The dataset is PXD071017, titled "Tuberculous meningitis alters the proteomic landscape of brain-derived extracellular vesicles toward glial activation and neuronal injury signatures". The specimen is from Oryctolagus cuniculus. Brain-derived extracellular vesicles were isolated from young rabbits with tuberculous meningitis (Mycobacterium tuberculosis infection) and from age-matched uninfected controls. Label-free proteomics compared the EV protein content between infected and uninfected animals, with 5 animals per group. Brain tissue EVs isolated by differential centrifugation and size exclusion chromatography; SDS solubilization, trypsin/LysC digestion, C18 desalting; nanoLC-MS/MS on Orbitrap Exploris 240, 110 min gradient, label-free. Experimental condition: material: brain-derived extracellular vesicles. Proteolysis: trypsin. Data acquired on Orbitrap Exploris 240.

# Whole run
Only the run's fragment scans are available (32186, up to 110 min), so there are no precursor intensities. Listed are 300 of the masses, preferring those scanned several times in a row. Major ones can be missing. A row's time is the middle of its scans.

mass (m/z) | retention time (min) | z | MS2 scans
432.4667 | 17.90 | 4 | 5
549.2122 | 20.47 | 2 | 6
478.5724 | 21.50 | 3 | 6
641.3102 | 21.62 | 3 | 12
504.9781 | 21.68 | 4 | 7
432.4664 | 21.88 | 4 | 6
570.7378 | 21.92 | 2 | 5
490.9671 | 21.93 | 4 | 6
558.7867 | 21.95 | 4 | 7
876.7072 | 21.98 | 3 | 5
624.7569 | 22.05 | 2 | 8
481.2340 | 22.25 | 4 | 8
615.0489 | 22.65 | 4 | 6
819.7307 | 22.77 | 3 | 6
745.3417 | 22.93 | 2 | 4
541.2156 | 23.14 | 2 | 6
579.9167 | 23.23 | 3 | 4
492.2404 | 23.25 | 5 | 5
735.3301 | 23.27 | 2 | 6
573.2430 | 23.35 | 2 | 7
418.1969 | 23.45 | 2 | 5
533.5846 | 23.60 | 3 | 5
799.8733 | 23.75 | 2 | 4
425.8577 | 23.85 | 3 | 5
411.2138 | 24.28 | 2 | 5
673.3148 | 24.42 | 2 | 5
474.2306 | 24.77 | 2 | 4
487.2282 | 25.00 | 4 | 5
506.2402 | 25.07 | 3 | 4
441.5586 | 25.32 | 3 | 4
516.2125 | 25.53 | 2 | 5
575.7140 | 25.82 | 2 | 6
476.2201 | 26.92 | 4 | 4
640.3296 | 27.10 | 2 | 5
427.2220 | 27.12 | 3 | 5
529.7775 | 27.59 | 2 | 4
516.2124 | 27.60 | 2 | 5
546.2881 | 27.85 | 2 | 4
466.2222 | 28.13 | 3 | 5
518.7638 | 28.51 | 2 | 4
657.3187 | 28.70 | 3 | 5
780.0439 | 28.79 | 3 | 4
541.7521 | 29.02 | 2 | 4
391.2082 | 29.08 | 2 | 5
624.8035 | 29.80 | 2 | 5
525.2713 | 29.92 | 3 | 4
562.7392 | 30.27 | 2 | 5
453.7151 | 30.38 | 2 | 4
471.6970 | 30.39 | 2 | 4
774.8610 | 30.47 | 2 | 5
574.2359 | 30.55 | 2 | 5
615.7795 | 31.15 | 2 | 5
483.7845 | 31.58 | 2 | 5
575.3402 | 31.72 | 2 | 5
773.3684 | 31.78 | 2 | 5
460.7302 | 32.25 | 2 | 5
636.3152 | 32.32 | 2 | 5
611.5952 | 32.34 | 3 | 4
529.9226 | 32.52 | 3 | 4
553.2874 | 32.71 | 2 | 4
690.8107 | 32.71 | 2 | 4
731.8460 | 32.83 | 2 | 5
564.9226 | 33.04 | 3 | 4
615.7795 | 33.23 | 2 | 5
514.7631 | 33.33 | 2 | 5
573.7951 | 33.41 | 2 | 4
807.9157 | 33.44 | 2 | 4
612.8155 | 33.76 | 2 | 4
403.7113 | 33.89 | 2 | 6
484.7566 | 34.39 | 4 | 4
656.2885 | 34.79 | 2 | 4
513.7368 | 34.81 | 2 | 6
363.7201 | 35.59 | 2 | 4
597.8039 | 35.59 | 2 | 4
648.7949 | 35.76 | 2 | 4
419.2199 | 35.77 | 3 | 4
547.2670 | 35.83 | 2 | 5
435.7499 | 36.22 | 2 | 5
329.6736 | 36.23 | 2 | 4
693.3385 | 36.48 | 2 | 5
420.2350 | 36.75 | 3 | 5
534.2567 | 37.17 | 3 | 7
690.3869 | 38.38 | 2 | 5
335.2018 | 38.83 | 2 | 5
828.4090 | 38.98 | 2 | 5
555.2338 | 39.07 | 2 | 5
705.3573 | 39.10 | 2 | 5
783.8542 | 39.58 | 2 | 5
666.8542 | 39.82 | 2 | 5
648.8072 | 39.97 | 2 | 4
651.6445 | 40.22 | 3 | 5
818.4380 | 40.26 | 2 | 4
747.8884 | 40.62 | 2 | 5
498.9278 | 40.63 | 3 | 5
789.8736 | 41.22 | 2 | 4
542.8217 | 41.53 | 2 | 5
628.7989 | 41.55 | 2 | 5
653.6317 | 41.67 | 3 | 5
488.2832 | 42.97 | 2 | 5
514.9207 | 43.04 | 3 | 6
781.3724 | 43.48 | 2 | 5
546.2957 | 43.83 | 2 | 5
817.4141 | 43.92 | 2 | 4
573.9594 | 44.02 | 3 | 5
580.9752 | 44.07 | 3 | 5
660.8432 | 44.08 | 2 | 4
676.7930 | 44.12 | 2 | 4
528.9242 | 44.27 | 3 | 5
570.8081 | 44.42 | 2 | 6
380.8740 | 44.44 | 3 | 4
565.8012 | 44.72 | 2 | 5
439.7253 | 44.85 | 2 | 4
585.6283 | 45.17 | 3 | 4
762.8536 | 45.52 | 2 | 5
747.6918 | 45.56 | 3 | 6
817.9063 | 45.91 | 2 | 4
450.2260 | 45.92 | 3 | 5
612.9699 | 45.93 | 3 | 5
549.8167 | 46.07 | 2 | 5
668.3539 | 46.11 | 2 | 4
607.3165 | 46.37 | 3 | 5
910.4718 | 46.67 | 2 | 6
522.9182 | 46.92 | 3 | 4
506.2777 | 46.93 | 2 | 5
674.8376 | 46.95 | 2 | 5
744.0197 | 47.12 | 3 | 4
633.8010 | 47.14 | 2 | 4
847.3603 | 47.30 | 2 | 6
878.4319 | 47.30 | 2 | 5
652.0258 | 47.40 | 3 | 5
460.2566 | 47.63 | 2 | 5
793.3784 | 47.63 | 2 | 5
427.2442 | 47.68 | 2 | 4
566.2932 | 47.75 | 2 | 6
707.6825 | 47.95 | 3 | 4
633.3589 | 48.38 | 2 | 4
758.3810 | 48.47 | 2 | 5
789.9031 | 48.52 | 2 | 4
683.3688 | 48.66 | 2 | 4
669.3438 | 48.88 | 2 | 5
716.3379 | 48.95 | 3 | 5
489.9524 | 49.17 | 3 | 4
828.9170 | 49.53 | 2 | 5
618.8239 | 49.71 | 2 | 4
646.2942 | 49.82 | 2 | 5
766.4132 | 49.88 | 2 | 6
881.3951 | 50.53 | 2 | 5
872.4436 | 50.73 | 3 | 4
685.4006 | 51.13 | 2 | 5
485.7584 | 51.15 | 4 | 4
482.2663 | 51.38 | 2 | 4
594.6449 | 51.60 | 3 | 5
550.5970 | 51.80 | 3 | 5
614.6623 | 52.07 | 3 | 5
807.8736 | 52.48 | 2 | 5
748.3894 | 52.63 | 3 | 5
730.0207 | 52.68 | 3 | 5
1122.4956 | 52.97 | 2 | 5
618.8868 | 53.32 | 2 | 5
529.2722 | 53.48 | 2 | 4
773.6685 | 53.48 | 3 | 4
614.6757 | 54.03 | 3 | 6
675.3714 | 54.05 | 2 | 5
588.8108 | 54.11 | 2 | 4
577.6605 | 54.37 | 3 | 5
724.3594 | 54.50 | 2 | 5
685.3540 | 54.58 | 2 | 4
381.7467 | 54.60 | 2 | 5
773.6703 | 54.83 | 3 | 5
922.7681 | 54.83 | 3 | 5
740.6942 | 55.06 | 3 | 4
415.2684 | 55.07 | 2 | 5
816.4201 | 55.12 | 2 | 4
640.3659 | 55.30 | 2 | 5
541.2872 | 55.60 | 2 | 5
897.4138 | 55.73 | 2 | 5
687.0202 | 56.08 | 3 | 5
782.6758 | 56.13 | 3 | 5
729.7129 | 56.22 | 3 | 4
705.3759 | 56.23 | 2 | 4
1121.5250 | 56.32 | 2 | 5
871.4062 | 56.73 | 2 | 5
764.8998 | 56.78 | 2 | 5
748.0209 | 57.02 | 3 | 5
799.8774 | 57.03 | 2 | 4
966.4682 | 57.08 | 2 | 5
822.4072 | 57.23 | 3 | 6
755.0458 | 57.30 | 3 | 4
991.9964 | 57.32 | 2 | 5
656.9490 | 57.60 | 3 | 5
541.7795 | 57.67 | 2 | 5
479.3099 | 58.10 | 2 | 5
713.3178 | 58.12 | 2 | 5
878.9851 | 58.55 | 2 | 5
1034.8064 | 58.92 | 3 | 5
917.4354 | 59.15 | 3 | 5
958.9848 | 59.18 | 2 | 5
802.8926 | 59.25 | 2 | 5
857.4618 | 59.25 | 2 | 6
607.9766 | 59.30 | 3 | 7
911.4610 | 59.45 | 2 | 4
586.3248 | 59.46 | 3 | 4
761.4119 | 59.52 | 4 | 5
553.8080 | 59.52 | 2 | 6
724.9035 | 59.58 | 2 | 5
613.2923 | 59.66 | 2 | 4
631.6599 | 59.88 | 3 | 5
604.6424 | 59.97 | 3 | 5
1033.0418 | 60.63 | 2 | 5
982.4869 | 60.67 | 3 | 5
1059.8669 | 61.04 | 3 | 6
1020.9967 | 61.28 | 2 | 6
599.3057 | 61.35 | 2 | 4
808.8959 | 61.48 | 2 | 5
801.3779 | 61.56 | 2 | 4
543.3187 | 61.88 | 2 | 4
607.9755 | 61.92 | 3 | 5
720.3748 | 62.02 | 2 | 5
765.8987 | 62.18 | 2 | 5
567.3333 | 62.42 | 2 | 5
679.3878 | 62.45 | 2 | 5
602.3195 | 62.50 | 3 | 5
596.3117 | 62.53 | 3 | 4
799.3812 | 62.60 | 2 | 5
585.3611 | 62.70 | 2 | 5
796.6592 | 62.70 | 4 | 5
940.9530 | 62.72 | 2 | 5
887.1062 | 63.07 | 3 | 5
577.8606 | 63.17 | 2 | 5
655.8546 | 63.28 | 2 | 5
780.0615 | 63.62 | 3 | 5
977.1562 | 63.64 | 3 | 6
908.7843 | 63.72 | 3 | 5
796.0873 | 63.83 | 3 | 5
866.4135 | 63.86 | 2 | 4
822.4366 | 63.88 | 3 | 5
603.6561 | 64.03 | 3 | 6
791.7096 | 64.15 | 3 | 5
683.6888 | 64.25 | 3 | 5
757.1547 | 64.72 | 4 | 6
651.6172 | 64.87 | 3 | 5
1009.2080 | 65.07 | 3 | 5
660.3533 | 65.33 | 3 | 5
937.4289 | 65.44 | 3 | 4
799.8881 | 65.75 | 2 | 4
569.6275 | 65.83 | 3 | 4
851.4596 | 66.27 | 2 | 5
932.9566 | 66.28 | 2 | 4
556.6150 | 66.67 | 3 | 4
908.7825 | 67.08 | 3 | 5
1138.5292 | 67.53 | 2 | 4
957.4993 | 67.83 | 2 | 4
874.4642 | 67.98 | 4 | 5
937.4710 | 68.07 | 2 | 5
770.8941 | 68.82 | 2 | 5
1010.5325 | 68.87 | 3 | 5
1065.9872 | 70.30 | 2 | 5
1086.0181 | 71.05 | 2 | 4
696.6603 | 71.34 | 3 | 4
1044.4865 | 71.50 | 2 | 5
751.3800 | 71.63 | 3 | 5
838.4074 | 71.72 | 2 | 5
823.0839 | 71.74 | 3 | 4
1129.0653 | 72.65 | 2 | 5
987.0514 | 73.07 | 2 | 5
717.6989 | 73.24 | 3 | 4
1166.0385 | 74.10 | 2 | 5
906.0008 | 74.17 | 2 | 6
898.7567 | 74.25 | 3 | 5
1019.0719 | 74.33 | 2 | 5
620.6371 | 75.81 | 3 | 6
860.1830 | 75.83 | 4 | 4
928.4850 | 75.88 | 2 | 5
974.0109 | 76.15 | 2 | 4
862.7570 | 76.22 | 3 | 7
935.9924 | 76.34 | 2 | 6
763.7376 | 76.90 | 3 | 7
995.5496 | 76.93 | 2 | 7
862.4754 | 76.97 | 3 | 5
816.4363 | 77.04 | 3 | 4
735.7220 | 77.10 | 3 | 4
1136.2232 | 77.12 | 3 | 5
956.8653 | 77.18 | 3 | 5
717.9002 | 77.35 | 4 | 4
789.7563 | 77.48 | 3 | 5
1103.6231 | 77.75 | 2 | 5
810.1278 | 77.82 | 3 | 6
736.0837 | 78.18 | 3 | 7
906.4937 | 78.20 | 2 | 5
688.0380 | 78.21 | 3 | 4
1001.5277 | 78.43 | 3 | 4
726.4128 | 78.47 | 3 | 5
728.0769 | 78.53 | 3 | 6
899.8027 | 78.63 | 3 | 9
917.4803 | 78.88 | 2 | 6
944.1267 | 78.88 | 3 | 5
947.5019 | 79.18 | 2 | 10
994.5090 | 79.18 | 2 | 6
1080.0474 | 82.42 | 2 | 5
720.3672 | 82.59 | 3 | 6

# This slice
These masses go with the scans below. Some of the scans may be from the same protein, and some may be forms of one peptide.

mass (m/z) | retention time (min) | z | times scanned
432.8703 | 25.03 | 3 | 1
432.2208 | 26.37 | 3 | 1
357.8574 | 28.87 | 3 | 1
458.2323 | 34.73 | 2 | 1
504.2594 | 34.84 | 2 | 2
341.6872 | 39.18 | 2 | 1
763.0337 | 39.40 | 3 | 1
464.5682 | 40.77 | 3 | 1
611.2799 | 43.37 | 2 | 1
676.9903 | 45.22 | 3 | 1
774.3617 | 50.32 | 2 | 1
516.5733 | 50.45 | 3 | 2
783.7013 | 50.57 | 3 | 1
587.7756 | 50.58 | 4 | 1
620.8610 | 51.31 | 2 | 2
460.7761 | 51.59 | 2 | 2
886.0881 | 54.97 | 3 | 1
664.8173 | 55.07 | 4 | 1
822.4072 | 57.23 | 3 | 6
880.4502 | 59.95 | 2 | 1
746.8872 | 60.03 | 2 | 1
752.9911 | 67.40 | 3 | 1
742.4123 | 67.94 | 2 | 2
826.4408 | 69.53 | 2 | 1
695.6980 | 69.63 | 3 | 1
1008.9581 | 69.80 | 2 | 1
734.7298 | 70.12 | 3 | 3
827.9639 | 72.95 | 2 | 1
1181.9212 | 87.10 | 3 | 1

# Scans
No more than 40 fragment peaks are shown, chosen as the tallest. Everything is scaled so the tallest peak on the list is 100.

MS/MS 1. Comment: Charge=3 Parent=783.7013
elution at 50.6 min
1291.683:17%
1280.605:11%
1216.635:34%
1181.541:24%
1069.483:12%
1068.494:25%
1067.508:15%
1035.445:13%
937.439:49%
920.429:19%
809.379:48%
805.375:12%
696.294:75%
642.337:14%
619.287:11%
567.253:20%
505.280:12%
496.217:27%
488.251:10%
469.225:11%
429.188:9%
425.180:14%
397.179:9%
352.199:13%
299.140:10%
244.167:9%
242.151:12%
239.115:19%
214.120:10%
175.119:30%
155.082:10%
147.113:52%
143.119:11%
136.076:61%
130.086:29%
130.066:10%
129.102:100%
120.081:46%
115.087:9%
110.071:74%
Candidate: ASEHAAEIQMVNFDYHQMVK with an M+1 precursor
Confidence: 99%
Fragment assignments: {"y1": 147.11, "y4": 505.28, "y5": 642.34, "y7": 920.43, "y8": 1067.51, "y9": 1181.54, "y10": 1280.61, "b4": 425.18, "b5": 496.22, "b6": 567.25, "b7": 696.29, "b8": 809.38, "b9": 937.44, "b9(2+)": 469.23, "y1-H2O": 129.10, "y1-NH3": 130.09, "y4-NH3": 488.25, "internal-VN": 214.12, "internal-IQ": 242.15, "internal-YHQ": 429.19, "imm H": 110.07, "imm F": 120.08, "imm Y": 136.08}

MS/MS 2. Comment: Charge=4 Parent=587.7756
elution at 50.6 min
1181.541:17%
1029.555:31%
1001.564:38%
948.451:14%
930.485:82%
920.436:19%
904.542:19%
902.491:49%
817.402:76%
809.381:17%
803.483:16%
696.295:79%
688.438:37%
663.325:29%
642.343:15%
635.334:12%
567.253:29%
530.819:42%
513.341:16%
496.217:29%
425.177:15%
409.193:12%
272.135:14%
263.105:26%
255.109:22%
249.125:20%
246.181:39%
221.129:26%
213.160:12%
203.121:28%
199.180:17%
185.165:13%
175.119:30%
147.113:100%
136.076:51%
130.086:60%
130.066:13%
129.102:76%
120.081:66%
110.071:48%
Candidate: ASEHAAEIQMVNFDYHQMVK
Confidence: 99%
Fragment assignments: {"y1": 147.11, "y2": 246.18, "y5": 642.34, "y7": 920.44, "y9": 1181.54, "b4": 425.18, "b5": 496.22, "b6": 567.25, "b7": 696.30, "b8": 809.38, "y1-H2O": 129.10, "y1-NH3": 130.09, "internal-FD": 263.11, "imm H": 110.07, "imm F": 120.08, "imm Y": 136.08}
Likely also present: DRPFFPGLVK, 2+, precursor 588.33. Ions: b2 272.14, y5 513.34, b5 663.33, b7 817.40, b8 930.49, b9 1029.56

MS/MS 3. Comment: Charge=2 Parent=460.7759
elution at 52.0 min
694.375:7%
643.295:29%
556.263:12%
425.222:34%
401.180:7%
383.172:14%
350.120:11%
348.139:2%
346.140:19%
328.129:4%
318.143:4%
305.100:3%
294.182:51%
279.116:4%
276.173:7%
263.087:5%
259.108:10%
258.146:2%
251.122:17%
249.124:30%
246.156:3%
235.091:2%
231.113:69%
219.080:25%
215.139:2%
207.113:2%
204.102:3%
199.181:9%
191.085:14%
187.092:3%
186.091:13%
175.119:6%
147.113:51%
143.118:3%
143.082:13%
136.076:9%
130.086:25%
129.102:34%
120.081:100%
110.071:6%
Candidate: LLFASLEK
Confidence: 85%
Other contenders: anything else (prob. 15%)
Fragment assignments: {"y1": 147.11, "y6": 694.38, "y1-H2O": 129.10, "y1-NH3": 130.09, "y2-H2O": 258.15, "a2": 199.18, "imm F": 120.08}

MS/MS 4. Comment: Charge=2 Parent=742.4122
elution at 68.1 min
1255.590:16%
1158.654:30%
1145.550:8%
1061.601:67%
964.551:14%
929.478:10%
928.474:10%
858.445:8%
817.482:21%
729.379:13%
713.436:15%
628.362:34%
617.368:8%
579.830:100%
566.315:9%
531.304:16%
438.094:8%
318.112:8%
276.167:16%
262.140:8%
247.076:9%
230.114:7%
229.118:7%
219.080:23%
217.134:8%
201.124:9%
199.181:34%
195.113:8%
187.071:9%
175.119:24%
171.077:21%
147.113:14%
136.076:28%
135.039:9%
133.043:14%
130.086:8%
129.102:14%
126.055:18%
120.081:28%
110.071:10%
Candidate: LDPPPFSLLVETR
Confidence: 99%
Fragment assignments: {"y1": 175.12, "y2": 276.17, "y5": 617.37, "y7": 817.48, "y8": 964.55, "y9": 1061.60, "y9(2+)": 531.30, "y10": 1158.65, "y10(2+)": 579.83, "y11(2+)": 628.36, "b2": 229.12, "a2": 201.12, "internal-PP": 195.11, "imm F": 120.08}

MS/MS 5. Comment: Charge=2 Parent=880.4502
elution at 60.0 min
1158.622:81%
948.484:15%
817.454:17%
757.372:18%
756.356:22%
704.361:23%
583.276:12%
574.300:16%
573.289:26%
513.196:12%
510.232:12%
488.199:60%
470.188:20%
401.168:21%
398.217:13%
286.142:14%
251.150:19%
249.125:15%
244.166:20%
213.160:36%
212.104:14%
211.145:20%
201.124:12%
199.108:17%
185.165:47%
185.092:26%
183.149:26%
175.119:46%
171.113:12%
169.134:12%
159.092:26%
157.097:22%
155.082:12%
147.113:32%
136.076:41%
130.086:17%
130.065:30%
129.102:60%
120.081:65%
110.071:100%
Candidate: SPTSDIPLMLNQVESK with an M+1 precursor
Confidence: 99%
Fragment assignments: {"y1": 147.11, "y6": 704.36, "y8": 948.48, "y10": 1158.62, "b2": 185.09, "b3": 286.14, "b5": 488.20, "y1-H2O": 129.10, "y1-NH3": 130.09, "y5-NH3": 573.29, "b5-H2O": 470.19, "b6-H2O": 583.28, "a2": 157.10, "internal-PTSD": 401.17}

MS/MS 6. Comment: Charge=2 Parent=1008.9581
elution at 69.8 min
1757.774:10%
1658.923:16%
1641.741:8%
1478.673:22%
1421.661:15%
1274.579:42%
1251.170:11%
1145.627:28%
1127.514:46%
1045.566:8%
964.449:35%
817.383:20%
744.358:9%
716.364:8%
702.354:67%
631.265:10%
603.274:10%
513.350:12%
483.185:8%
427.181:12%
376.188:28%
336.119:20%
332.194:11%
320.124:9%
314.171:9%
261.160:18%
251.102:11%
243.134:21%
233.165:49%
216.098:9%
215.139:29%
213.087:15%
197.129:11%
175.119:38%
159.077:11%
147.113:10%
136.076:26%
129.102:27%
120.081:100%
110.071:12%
Candidate: FIDYGFFYFDGNEVQR
Confidence: 99%
Fragment assignments: {"y1": 175.12, "y6": 702.35, "y7": 817.38, "y8": 964.45, "y9": 1127.51, "y10": 1274.58, "y11": 1421.66, "y12": 1478.67, "y13": 1641.74, "b2": 261.16, "b3": 376.19, "a2": 233.17, "internal-FDG": 320.12, "internal-DYG": 336.12, "internal-DYGF": 483.19, "imm F": 120.08, "imm Y": 136.08}

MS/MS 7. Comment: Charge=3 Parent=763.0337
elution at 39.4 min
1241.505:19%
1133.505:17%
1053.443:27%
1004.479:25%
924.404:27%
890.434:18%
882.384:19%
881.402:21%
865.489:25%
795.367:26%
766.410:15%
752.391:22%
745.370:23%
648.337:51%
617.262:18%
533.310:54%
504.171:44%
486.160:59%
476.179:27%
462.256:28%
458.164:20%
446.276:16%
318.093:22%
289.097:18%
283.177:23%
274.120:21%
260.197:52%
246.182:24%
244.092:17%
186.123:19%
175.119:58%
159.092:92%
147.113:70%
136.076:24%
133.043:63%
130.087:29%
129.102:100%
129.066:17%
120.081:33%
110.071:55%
Candidate: VPGKPDSALC(+57.02)QENNQWSEVK with an M+1 precursor
Confidence: 90%
Fragment assignments: {"y1": 147.11, "y2": 246.18, "y4": 462.26, "y5": 648.34, "y7": 890.43, "y8": 1004.48, "y9": 1133.51, "b8": 752.39, "b9": 865.49, "y1-H2O": 129.10, "y1-NH3": 130.09, "internal-PGK": 283.18, "imm C(cam)": 133.04, "imm W": 159.09}

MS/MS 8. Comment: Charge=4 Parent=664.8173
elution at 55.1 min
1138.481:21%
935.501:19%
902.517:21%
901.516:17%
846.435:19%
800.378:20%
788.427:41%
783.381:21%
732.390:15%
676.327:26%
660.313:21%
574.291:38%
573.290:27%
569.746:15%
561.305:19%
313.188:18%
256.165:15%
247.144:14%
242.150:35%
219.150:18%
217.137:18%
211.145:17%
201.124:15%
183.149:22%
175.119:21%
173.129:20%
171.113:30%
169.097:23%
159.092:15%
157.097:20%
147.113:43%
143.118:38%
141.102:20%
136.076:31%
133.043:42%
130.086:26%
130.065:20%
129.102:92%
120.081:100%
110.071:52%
Candidate: MLFHTTSLC(+57.02)FVC(+57.02)SHFAAGQSQVK
Confidence: 90%
Fragment assignments: {"y1": 147.11, "y8": 788.43, "y9": 935.50, "y12(2+)": 660.31, "y14(2+)": 783.38, "y18(3+)": 676.33, "y1-H2O": 129.10, "y1-NH3": 130.09, "b7-H2O": 800.38, "a2": 217.14, "imm H": 110.07, "imm F": 120.08, "imm C(cam)": 133.04}

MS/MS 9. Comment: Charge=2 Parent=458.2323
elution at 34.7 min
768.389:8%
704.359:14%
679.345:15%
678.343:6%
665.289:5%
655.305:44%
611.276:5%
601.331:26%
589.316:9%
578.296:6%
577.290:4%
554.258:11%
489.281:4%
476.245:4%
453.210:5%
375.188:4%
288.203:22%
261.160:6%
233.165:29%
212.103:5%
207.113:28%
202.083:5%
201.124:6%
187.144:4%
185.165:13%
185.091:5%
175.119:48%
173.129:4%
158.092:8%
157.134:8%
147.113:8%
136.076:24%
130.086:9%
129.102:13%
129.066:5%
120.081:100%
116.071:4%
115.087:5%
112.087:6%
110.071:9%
Candidate: FLTTYDR
Confidence: 99%
Fragment assignments: {"y1": 175.12, "y3": 453.21, "y4": 554.26, "y5": 655.31, "y6": 768.39, "b2": 261.16, "y1-NH3": 158.09, "a2": 233.17, "imm R-NH3": 112.09, "imm F": 120.08, "imm Y": 136.08}

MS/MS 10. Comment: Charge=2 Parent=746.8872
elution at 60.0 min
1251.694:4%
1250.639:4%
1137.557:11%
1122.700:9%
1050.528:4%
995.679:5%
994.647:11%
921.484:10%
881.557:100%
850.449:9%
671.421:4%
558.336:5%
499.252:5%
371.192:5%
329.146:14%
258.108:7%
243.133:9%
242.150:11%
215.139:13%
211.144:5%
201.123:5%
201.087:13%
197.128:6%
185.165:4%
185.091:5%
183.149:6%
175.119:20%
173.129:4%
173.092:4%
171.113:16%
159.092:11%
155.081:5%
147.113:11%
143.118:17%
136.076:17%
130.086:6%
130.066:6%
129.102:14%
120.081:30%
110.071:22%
Candidate: ELLSEASFQEALR
Confidence: 99%
Fragment assignments: {"y1": 175.12, "y7": 850.45, "y8": 921.48, "y9": 1050.53, "y10": 1137.56, "y11": 1250.64, "b2": 243.13, "a2": 215.14, "internal-QEA": 329.15, "imm F": 120.08}
Likely also present: AVAEQIPLLVQGVR, 2+, precursor 746.95. Ions: b2 171.11, b3 242.15, b4 371.19, b5 499.25, y5 558.34, y6 671.42, y8 881.56, y9 994.65, y10 1122.70

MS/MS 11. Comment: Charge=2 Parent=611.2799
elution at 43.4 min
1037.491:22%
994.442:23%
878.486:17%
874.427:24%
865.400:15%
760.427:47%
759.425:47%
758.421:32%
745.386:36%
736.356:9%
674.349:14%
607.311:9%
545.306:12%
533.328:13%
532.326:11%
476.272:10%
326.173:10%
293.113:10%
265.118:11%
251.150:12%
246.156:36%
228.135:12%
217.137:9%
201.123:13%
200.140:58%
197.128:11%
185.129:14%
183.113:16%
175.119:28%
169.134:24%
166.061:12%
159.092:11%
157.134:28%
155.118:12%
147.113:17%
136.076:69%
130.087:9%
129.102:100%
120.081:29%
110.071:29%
Candidate: NLEEEMSLEK
Confidence: 90%
Fragment assignments: {"y1": 147.11, "y4": 476.27, "y5": 607.31, "y6": 736.36, "y7": 865.40, "y8": 994.44, "b2": 228.14, "y1-H2O": 129.10, "y1-NH3": 130.09, "a2": 200.14}

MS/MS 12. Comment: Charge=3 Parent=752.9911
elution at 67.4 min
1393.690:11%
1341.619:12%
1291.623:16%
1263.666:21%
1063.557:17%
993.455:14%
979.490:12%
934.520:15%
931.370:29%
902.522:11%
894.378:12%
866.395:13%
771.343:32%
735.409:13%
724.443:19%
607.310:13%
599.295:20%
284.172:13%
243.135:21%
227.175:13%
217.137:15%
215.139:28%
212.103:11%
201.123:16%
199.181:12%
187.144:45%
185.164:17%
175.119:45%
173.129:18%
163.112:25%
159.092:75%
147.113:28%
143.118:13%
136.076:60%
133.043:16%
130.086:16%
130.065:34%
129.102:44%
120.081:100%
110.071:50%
Candidate: MLFSHDYVFWC(+57.02)GDFNYR
Confidence: 90%
Fragment assignments: {"y1": 175.12, "y4": 599.30, "y6": 771.34, "y7": 931.37, "b7": 894.38, "b8": 993.46, "a2": 217.14, "imm H": 110.07, "imm F": 120.08, "imm C(cam)": 133.04, "imm Y": 136.08, "imm W": 159.09}

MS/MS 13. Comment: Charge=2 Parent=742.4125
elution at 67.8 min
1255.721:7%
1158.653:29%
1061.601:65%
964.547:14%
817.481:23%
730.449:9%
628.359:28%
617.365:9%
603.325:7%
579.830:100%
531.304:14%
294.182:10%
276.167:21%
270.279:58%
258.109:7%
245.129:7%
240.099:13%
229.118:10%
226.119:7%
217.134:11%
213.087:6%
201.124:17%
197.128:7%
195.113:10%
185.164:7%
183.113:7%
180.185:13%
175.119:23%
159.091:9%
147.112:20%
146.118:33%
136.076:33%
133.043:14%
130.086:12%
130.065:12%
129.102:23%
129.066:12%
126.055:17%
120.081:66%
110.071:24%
Same precursor as scan 4 and at about the same time. Shared peaks include that scan's y5, y7, y8, y9, y9(2+), y10, y10(2+) and y11(2+).
Candidate: LDPPPFSLLVETR
Confidence: 99%
Fragment assignments: {"y1": 175.12, "y2": 276.17, "y5": 617.37, "y6": 730.45, "y7": 817.48, "y8": 964.55, "y9": 1061.60, "y9(2+)": 531.30, "y10": 1158.65, "y10(2+)": 579.83, "y11(2+)": 628.36, "b2": 229.12, "a2": 201.12, "internal-PP": 195.11, "internal-DP": 213.09, "internal-PF-CO": 217.13, "internal-PF": 245.13, "imm F": 120.08}

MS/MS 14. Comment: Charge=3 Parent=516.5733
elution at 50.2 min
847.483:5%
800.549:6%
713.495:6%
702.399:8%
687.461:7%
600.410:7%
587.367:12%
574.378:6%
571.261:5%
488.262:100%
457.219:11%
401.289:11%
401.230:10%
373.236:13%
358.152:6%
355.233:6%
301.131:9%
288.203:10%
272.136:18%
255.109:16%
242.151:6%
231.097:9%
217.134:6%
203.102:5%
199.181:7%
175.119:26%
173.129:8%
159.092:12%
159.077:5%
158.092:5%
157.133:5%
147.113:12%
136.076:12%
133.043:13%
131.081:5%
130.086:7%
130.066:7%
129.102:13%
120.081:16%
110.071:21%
Candidate: HYGVNC(+57.02)DDWLLR
Confidence: 99%
Fragment assignments: {"y1": 175.12, "y2": 288.20, "y3": 401.29, "y4": 587.37, "y5": 702.40, "b2": 301.13, "b3": 358.15, "b4": 457.22, "b5": 571.26, "y1-NH3": 158.09, "imm H": 110.07, "imm C(cam)": 133.04, "imm Y": 136.08, "imm W": 159.09}

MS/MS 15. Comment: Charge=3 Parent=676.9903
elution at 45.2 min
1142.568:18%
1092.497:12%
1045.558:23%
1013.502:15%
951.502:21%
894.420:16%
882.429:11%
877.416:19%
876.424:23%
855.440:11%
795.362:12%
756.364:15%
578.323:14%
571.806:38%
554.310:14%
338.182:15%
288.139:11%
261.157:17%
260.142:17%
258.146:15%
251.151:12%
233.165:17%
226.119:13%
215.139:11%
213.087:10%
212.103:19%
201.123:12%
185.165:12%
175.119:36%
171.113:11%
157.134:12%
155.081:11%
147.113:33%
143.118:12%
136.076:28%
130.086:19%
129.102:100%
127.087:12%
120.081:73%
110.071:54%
Candidate: EGPNFITQEGTVSDHIER
Confidence: 90%
Fragment assignments: {"y1": 175.12, "y4": 554.31, "y6": 756.36, "y7": 855.44, "y9": 1013.50, "internal-GTV": 258.15, "imm H": 110.07, "imm F": 120.08}

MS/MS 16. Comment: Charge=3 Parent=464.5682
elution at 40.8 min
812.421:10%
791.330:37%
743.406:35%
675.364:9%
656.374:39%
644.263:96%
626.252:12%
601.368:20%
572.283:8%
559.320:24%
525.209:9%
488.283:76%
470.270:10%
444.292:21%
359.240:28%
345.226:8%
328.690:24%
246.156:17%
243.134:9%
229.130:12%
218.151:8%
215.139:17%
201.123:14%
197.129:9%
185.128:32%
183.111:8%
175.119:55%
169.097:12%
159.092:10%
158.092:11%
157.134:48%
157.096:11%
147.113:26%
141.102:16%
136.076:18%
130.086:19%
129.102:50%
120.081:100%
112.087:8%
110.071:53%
Candidate: ERNEDFIEIAR
Confidence: 99%
Fragment assignments: {"y1": 175.12, "y2": 246.16, "y3": 359.24, "y4": 488.28, "y5": 601.37, "b5": 644.26, "b6": 791.33, "y1-NH3": 158.09, "y2-NH3": 229.13, "y4-H2O": 470.27, "b5-H2O": 626.25, "internal-IA-CO": 157.13, "internal-IA": 185.13, "internal-IE-CO": 215.14, "internal-IE": 243.13, "imm R-NH3": 112.09, "imm F": 120.08}

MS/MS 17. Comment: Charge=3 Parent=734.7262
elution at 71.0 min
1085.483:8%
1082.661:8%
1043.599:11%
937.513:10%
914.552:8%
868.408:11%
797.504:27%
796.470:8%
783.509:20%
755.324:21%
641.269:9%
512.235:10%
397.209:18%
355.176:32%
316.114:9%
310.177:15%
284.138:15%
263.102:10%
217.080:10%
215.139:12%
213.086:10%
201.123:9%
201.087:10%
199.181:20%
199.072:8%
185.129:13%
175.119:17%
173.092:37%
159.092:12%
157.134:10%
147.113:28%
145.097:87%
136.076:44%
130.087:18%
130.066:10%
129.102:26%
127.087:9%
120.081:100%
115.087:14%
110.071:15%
Candidate: ESIPDIQAHEWVPLWLLR
Confidence: 60%
Other contenders: anything else (prob. 40%)
Fragment assignments: {"y1": 175.12, "y6": 797.50, "y8": 1082.66, "b2": 217.08, "b2-H2O": 199.07, "imm H": 110.07, "imm W": 159.09}

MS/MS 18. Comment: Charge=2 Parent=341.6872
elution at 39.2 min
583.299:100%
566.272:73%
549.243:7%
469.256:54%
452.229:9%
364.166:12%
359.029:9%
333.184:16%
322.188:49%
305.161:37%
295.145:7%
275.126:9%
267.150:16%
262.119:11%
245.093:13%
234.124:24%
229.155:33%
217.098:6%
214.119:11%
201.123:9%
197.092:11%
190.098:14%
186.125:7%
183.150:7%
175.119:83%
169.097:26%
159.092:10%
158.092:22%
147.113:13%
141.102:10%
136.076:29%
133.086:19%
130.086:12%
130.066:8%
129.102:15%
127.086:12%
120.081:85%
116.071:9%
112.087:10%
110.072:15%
Candidate: unknown

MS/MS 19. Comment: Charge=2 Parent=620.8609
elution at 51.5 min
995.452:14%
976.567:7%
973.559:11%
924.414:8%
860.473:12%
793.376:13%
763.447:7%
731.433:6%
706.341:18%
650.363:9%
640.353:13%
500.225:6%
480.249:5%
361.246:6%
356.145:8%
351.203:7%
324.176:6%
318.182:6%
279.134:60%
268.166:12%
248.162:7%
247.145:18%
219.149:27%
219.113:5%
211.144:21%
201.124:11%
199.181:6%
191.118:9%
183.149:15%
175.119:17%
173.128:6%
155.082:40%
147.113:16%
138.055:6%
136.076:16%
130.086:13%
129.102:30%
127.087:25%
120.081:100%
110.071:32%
Candidate: GPLLEEQILTK
Confidence: 99%
Fragment assignments: {"y1": 147.11, "y2": 248.16, "y3": 361.25, "y6": 731.43, "y7": 860.47, "y8": 973.56, "b2": 155.08, "b3": 268.17, "y1-H2O": 129.10, "y1-NH3": 130.09, "a2": 127.09}
Likely also present: VFAMSPEEFGK, 2+, precursor 621.30. Ions: b2 247.15, b3 318.18, y3 351.20, y4 480.25, y6 706.34, y7 793.38, y8 924.41, y9 995.45

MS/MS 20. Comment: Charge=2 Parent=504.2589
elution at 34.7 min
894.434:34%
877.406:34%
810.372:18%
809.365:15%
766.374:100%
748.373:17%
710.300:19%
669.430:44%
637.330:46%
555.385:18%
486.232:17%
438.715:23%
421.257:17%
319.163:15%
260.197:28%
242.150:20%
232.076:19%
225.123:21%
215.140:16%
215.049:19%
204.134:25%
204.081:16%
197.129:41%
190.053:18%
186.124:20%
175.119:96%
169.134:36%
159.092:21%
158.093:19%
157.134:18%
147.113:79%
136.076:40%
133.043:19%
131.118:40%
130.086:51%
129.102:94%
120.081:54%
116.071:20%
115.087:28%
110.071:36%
Candidate: IQESEVFR
Confidence: 99%
Fragment assignments: {"y1": 175.12, "y3": 421.26, "y5": 637.33, "y6": 766.37, "y7": 894.43, "b2": 242.15, "y1-NH3": 158.09, "y7-NH3": 877.41, "y7-H2O(2+)": 438.72, "b2-NH3": 225.12, "imm F": 120.08}

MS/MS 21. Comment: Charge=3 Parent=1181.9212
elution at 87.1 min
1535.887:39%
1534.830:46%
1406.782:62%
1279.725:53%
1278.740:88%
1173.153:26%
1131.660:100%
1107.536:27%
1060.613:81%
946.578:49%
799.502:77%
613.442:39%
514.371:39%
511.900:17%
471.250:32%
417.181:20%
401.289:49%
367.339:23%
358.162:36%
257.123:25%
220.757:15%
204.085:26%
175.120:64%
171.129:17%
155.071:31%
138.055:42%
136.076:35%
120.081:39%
Candidate: SSSPENNFFDDALIDELLQQFANFGEVILIR with an M+2 precursor
Confidence: 70%
Other contenders: SSSPEN(+0.98)NFFDDALIDELLQQFANFGEVILIR with an M+1 precursor (prob. 10%); SSSPENN(+0.98)FFDDALIDELLQQFANFGEVILIR with an M+1 precursor (prob. 10%)
The extra dalton could be deamidation or an isotope peak.
Fragment assignments for the first candidate: {"y1": 175.12, "y3": 401.29, "y4": 514.37, "y5": 613.44, "y7": 799.50, "y8": 946.58, "y9": 1060.61, "y10": 1131.66, "y11": 1278.74, "y12": 1406.78, "y13": 1534.83, "internal-QQ": 257.12, "internal-IDE": 358.16, "internal-LIDE": 471.25, "imm F": 120.08}

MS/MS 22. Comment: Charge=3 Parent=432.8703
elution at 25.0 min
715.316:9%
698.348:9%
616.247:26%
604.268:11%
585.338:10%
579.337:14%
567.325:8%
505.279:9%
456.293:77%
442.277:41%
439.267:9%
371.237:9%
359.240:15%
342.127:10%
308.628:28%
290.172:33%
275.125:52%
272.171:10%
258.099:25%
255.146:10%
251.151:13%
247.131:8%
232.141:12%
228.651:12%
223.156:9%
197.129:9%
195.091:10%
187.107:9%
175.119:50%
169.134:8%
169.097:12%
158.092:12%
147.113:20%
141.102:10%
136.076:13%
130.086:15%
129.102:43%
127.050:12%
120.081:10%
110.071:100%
Candidate: GDLGNVHADADGR
Confidence: 90%
Fragment assignments: {"y1": 175.12, "y2": 232.14, "y6": 604.27, "y1-NH3": 158.09, "imm H": 110.07}

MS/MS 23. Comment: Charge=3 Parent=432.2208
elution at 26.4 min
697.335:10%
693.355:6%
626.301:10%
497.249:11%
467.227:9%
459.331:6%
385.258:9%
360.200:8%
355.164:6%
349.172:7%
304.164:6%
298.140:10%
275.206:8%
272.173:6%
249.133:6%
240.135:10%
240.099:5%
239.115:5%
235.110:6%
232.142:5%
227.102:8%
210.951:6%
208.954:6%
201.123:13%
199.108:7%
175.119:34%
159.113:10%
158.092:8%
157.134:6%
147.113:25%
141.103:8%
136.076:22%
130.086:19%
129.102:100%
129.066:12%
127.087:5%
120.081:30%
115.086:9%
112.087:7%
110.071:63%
Candidate: QQLDLAEHQGR
Confidence: 99%
Fragment assignments: {"y1": 175.12, "y2": 232.14, "y3": 360.20, "y4": 497.25, "y4(2+)": 249.13, "y5": 626.30, "y6": 697.34, "y6(2+)": 349.17, "y1-NH3": 158.09, "b2-H2O": 239.12, "b2-NH3": 240.10, "b4-H2O": 467.23, "imm H": 110.07, "imm R-NH3": 112.09}

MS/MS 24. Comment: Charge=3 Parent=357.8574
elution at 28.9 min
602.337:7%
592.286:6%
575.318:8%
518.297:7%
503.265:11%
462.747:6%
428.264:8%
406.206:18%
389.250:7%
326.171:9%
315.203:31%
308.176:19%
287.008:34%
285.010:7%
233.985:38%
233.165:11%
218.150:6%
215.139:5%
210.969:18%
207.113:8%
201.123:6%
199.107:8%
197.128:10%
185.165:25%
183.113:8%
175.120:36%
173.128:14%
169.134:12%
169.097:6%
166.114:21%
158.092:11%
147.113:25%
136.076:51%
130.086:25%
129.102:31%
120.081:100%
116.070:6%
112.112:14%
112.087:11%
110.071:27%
Candidate: FLTTYDRR
Confidence: 99%
Fragment assignments: {"y1": 175.12, "y2(2+)": 166.11, "y6(2+)": 406.21, "y7(2+)": 462.75, "y1-NH3": 158.09, "y4-NH3": 592.29, "a2": 233.17, "imm R-NH3": 112.09, "imm F": 120.08, "imm Y": 136.08}

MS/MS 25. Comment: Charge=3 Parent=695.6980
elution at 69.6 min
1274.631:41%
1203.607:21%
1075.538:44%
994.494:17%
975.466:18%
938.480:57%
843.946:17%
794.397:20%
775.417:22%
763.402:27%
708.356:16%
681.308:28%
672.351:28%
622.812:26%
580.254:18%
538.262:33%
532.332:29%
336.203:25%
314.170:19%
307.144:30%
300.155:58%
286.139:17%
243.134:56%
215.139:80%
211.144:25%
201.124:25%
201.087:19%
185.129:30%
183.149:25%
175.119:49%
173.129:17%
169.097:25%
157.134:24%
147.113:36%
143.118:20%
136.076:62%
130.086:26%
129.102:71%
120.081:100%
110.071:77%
Candidate: LEGVLAEVAQHYQDMLIR
Confidence: 99%
Fragment assignments: {"y1": 175.12, "y4": 532.33, "y6": 775.42, "y7": 938.48, "y8": 1075.54, "y9": 1203.61, "y10": 1274.63, "y14(2+)": 843.95, "b2": 243.13, "b3": 300.16, "a2": 215.14, "internal-LA-CO": 157.13, "internal-LA": 185.13, "internal-AE": 201.09, "internal-EGV": 286.14, "internal-LAE": 314.17, "imm H": 110.07, "imm Y": 136.08}

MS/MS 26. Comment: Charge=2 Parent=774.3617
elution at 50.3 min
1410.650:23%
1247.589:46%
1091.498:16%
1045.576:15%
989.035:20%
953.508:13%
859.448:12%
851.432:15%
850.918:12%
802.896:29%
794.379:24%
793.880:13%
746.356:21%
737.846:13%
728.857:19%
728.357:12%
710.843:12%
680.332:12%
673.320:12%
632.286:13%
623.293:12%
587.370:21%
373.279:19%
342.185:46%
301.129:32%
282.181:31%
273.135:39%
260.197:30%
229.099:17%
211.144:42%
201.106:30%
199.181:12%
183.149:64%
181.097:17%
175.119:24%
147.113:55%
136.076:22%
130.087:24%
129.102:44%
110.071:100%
Same neutral mass as scan 14, in a different charge state and at about the same time. Recurring here: that scan's b2, y1 and y4.
Candidate: HYGVNC(+57.02)DDWLLR
Confidence: 90%
Fragment assignments: {"y1": 175.12, "y4": 587.37, "y8": 1091.50, "y10": 1247.59, "y11": 1410.65, "b2": 301.13, "a2": 273.14, "imm H": 110.07, "imm Y": 136.08}

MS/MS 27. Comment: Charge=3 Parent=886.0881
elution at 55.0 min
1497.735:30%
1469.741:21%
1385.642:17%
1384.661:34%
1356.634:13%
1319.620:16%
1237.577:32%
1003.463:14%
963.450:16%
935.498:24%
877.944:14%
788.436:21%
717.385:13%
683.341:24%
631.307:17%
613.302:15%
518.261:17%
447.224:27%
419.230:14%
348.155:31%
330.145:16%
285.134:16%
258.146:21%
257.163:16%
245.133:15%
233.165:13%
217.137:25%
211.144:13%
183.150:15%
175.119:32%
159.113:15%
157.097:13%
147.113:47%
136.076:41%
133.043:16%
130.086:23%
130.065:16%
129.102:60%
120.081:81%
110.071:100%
The same neutral mass as scan 8, at another charge and at about the same time. The peaks in common include that scan's y1, y8 and y9.
Candidate: MLFHTTSLC(+57.02)FVC(+57.02)SHFAAGQSQVK
Confidence: 90%
Fragment assignments: {"y1": 147.11, "y7": 717.39, "y8": 788.44, "y9": 935.50, "y12": 1319.62, "y17(2+)": 963.45, "b2": 245.13, "y1-H2O": 129.10, "y1-NH3": 130.09, "a2": 217.14, "imm H": 110.07, "imm F": 120.08, "imm C(cam)": 133.04}

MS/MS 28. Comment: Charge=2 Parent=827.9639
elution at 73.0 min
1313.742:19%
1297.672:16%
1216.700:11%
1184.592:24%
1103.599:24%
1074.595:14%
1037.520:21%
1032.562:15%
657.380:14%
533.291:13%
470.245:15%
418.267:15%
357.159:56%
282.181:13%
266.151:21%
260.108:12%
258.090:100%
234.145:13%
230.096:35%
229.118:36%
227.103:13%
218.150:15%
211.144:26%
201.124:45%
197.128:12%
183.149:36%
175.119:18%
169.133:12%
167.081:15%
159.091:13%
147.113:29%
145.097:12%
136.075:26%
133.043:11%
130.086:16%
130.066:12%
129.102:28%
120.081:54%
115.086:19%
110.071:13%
Candidate: EVLPLAEDITNILSK
Confidence: 99%
Fragment assignments: {"y1": 147.11, "y2": 234.15, "y9": 1032.56, "y10": 1103.60, "y11": 1216.70, "y12": 1313.74, "y12(2+)": 657.38, "b2": 229.12, "y1-H2O": 129.10, "y1-NH3": 130.09, "a2": 201.12, "internal-PLA": 282.18}

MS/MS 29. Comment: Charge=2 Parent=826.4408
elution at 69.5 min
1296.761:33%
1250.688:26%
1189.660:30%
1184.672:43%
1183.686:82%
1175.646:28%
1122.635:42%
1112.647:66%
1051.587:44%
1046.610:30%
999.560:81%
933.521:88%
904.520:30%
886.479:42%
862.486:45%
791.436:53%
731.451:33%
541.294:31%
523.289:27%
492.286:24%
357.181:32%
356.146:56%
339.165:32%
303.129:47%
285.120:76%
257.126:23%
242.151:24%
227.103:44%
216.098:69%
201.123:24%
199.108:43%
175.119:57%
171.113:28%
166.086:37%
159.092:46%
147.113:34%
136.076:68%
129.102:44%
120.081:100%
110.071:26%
Candidate: TNSVQAFLGLEMLTK
Confidence: 99%
Fragment assignments: {"y1": 147.11, "y4": 492.29, "y7": 791.44, "y8": 904.52, "y9": 1051.59, "y10": 1122.64, "y11": 1250.69, "b2": 216.10, "b3": 303.13, "y1-H2O": 129.10, "b3-H2O": 285.12, "imm F": 120.08}
Likely also present: YSPEEIAMATVTALR, 2+, precursor 826.42. Ions: y1 175.12, y8 862.49, y9 933.52, y10 1046.61, y11 1175.65

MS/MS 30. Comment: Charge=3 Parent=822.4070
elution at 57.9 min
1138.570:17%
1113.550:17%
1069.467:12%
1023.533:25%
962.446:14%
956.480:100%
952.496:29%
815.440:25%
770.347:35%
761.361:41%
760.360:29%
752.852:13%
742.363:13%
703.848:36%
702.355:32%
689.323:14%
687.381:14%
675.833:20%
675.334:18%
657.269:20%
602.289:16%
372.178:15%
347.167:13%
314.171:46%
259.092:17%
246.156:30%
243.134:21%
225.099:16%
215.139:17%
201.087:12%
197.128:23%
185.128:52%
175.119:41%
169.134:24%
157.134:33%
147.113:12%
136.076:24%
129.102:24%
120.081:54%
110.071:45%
Candidate: LENKTSVSVASWSSLNARMDNR
Confidence: 30%
Other contenders: TTENKTTSVGQMKNNNVDELNK (prob. 25%); anything else (prob. 45%)
More than one peptide fits the precursor and some of the fragments.
Fragment assignments for the first candidate: {"y1": 175.12, "y11(2+)": 675.33, "b2": 243.13, "a2": 215.14, "y11(2+) iso1": 675.83}

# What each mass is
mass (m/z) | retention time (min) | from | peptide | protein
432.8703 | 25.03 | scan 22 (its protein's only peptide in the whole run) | GDLGNVHADADGR | CCS (rests on one peptide)
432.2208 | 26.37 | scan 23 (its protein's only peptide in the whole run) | QQLDLAEHQGR | GOLGA3 (rests on one peptide)
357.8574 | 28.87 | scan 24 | FLTTYDRR | PIP4K2B
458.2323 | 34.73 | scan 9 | FLTTYDR | PIP4K2B
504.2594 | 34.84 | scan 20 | IQESEVFR | SYNJ1
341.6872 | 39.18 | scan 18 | not assigned | -
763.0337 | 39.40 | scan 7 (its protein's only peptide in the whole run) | VPGKPDSALC(+57.02)QENNQWSEVK with an M+1 precursor | Sushi domain-containing protein (A0A5F9DFL7) (rests on one peptide)
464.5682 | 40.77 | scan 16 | ERNEDFIEIAR | SYNJ1
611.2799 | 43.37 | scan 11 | NLEEEMSLEK | SYNJ1
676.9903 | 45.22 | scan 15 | EGPNFITQEGTVSDHIER | PHKB
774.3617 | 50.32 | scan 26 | HYGVNC(+57.02)DDWLLR | SYNJ1
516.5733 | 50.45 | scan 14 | HYGVNC(+57.02)DDWLLR | SYNJ1
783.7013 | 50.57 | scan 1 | ASEHAAEIQMVNFDYHQMVK with an M+1 precursor | SYNJ1
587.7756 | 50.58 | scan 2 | ASEHAAEIQMVNFDYHQMVK | SYNJ1
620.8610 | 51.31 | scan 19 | GPLLEEQILTK | FAM98B
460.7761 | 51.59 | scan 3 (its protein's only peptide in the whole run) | LLFASLEK | Sushi domain-containing protein (A0A5F9DFL7) (rests on one peptide)
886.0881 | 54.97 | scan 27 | MLFHTTSLC(+57.02)FVC(+57.02)SHFAAGQSQVK | SYNJ1
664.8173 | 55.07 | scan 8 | MLFHTTSLC(+57.02)FVC(+57.02)SHFAAGQSQVK | SYNJ1
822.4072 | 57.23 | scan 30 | LENKTSVSVASWSSLNARMDNR (only a guess) | -
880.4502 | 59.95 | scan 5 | SPTSDIPLMLNQVESK with an M+1 precursor | FAM98B
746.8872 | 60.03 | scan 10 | ELLSEASFQEALR | GCLM
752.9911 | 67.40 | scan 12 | MLFSHDYVFWC(+57.02)GDFNYR | SYNJ1
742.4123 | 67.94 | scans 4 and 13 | LDPPPFSLLVETR | SYNJ1
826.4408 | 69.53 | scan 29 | TNSVQAFLGLEMLTK | SYNJ1
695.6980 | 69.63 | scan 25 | LEGVLAEVAQHYQDMLIR | IQGAP1
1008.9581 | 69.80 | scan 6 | FIDYGFFYFDGNEVQR | SYNJ1
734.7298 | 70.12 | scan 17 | ESIPDIQAHEWVPLWLLR (uncertain) | GCLM, if the peptide is right
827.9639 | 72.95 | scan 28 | EVLPLAEDITNILSK | GC
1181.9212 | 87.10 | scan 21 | SSSPENNFFDDALIDELLQQFANFGEVILIR with an M+2 precursor (uncertain) | SYNJ1

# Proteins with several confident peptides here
- Scans 1, 2, 4, 6, 8, 11, 12, 13, 14, 16, 20, 21, 26, 27 and 29: 11 peptides of Synaptojanin-1 (SYNJ1, A0A5F9CCT6). These scans cover residues 53-65, 130-137, 210-221, 361-380, 398-413, 430-444, 716-749, 758-774, 942-972 and 1016-1025 of its 1566 residues.
- Scans 3 and 7: 2 peptides of Sushi domain-containing protein (A0A5F9DFL7). These scans cover residues 71-90 and 103-110 of its 430 residues.
- Scans 5 and 19: 2 peptides of Family with sequence similarity 98 member B (FAM98B, G1SG42). These scans cover residues 27-37 and 162-177 of its 330 residues.
- Scans 9 and 24: 2 peptides of 1-phosphatidylinositol-5-phosphate 4-kinase (PIP4K2B, G1TAI4). These scans cover residues 139-146 of its 406 residues.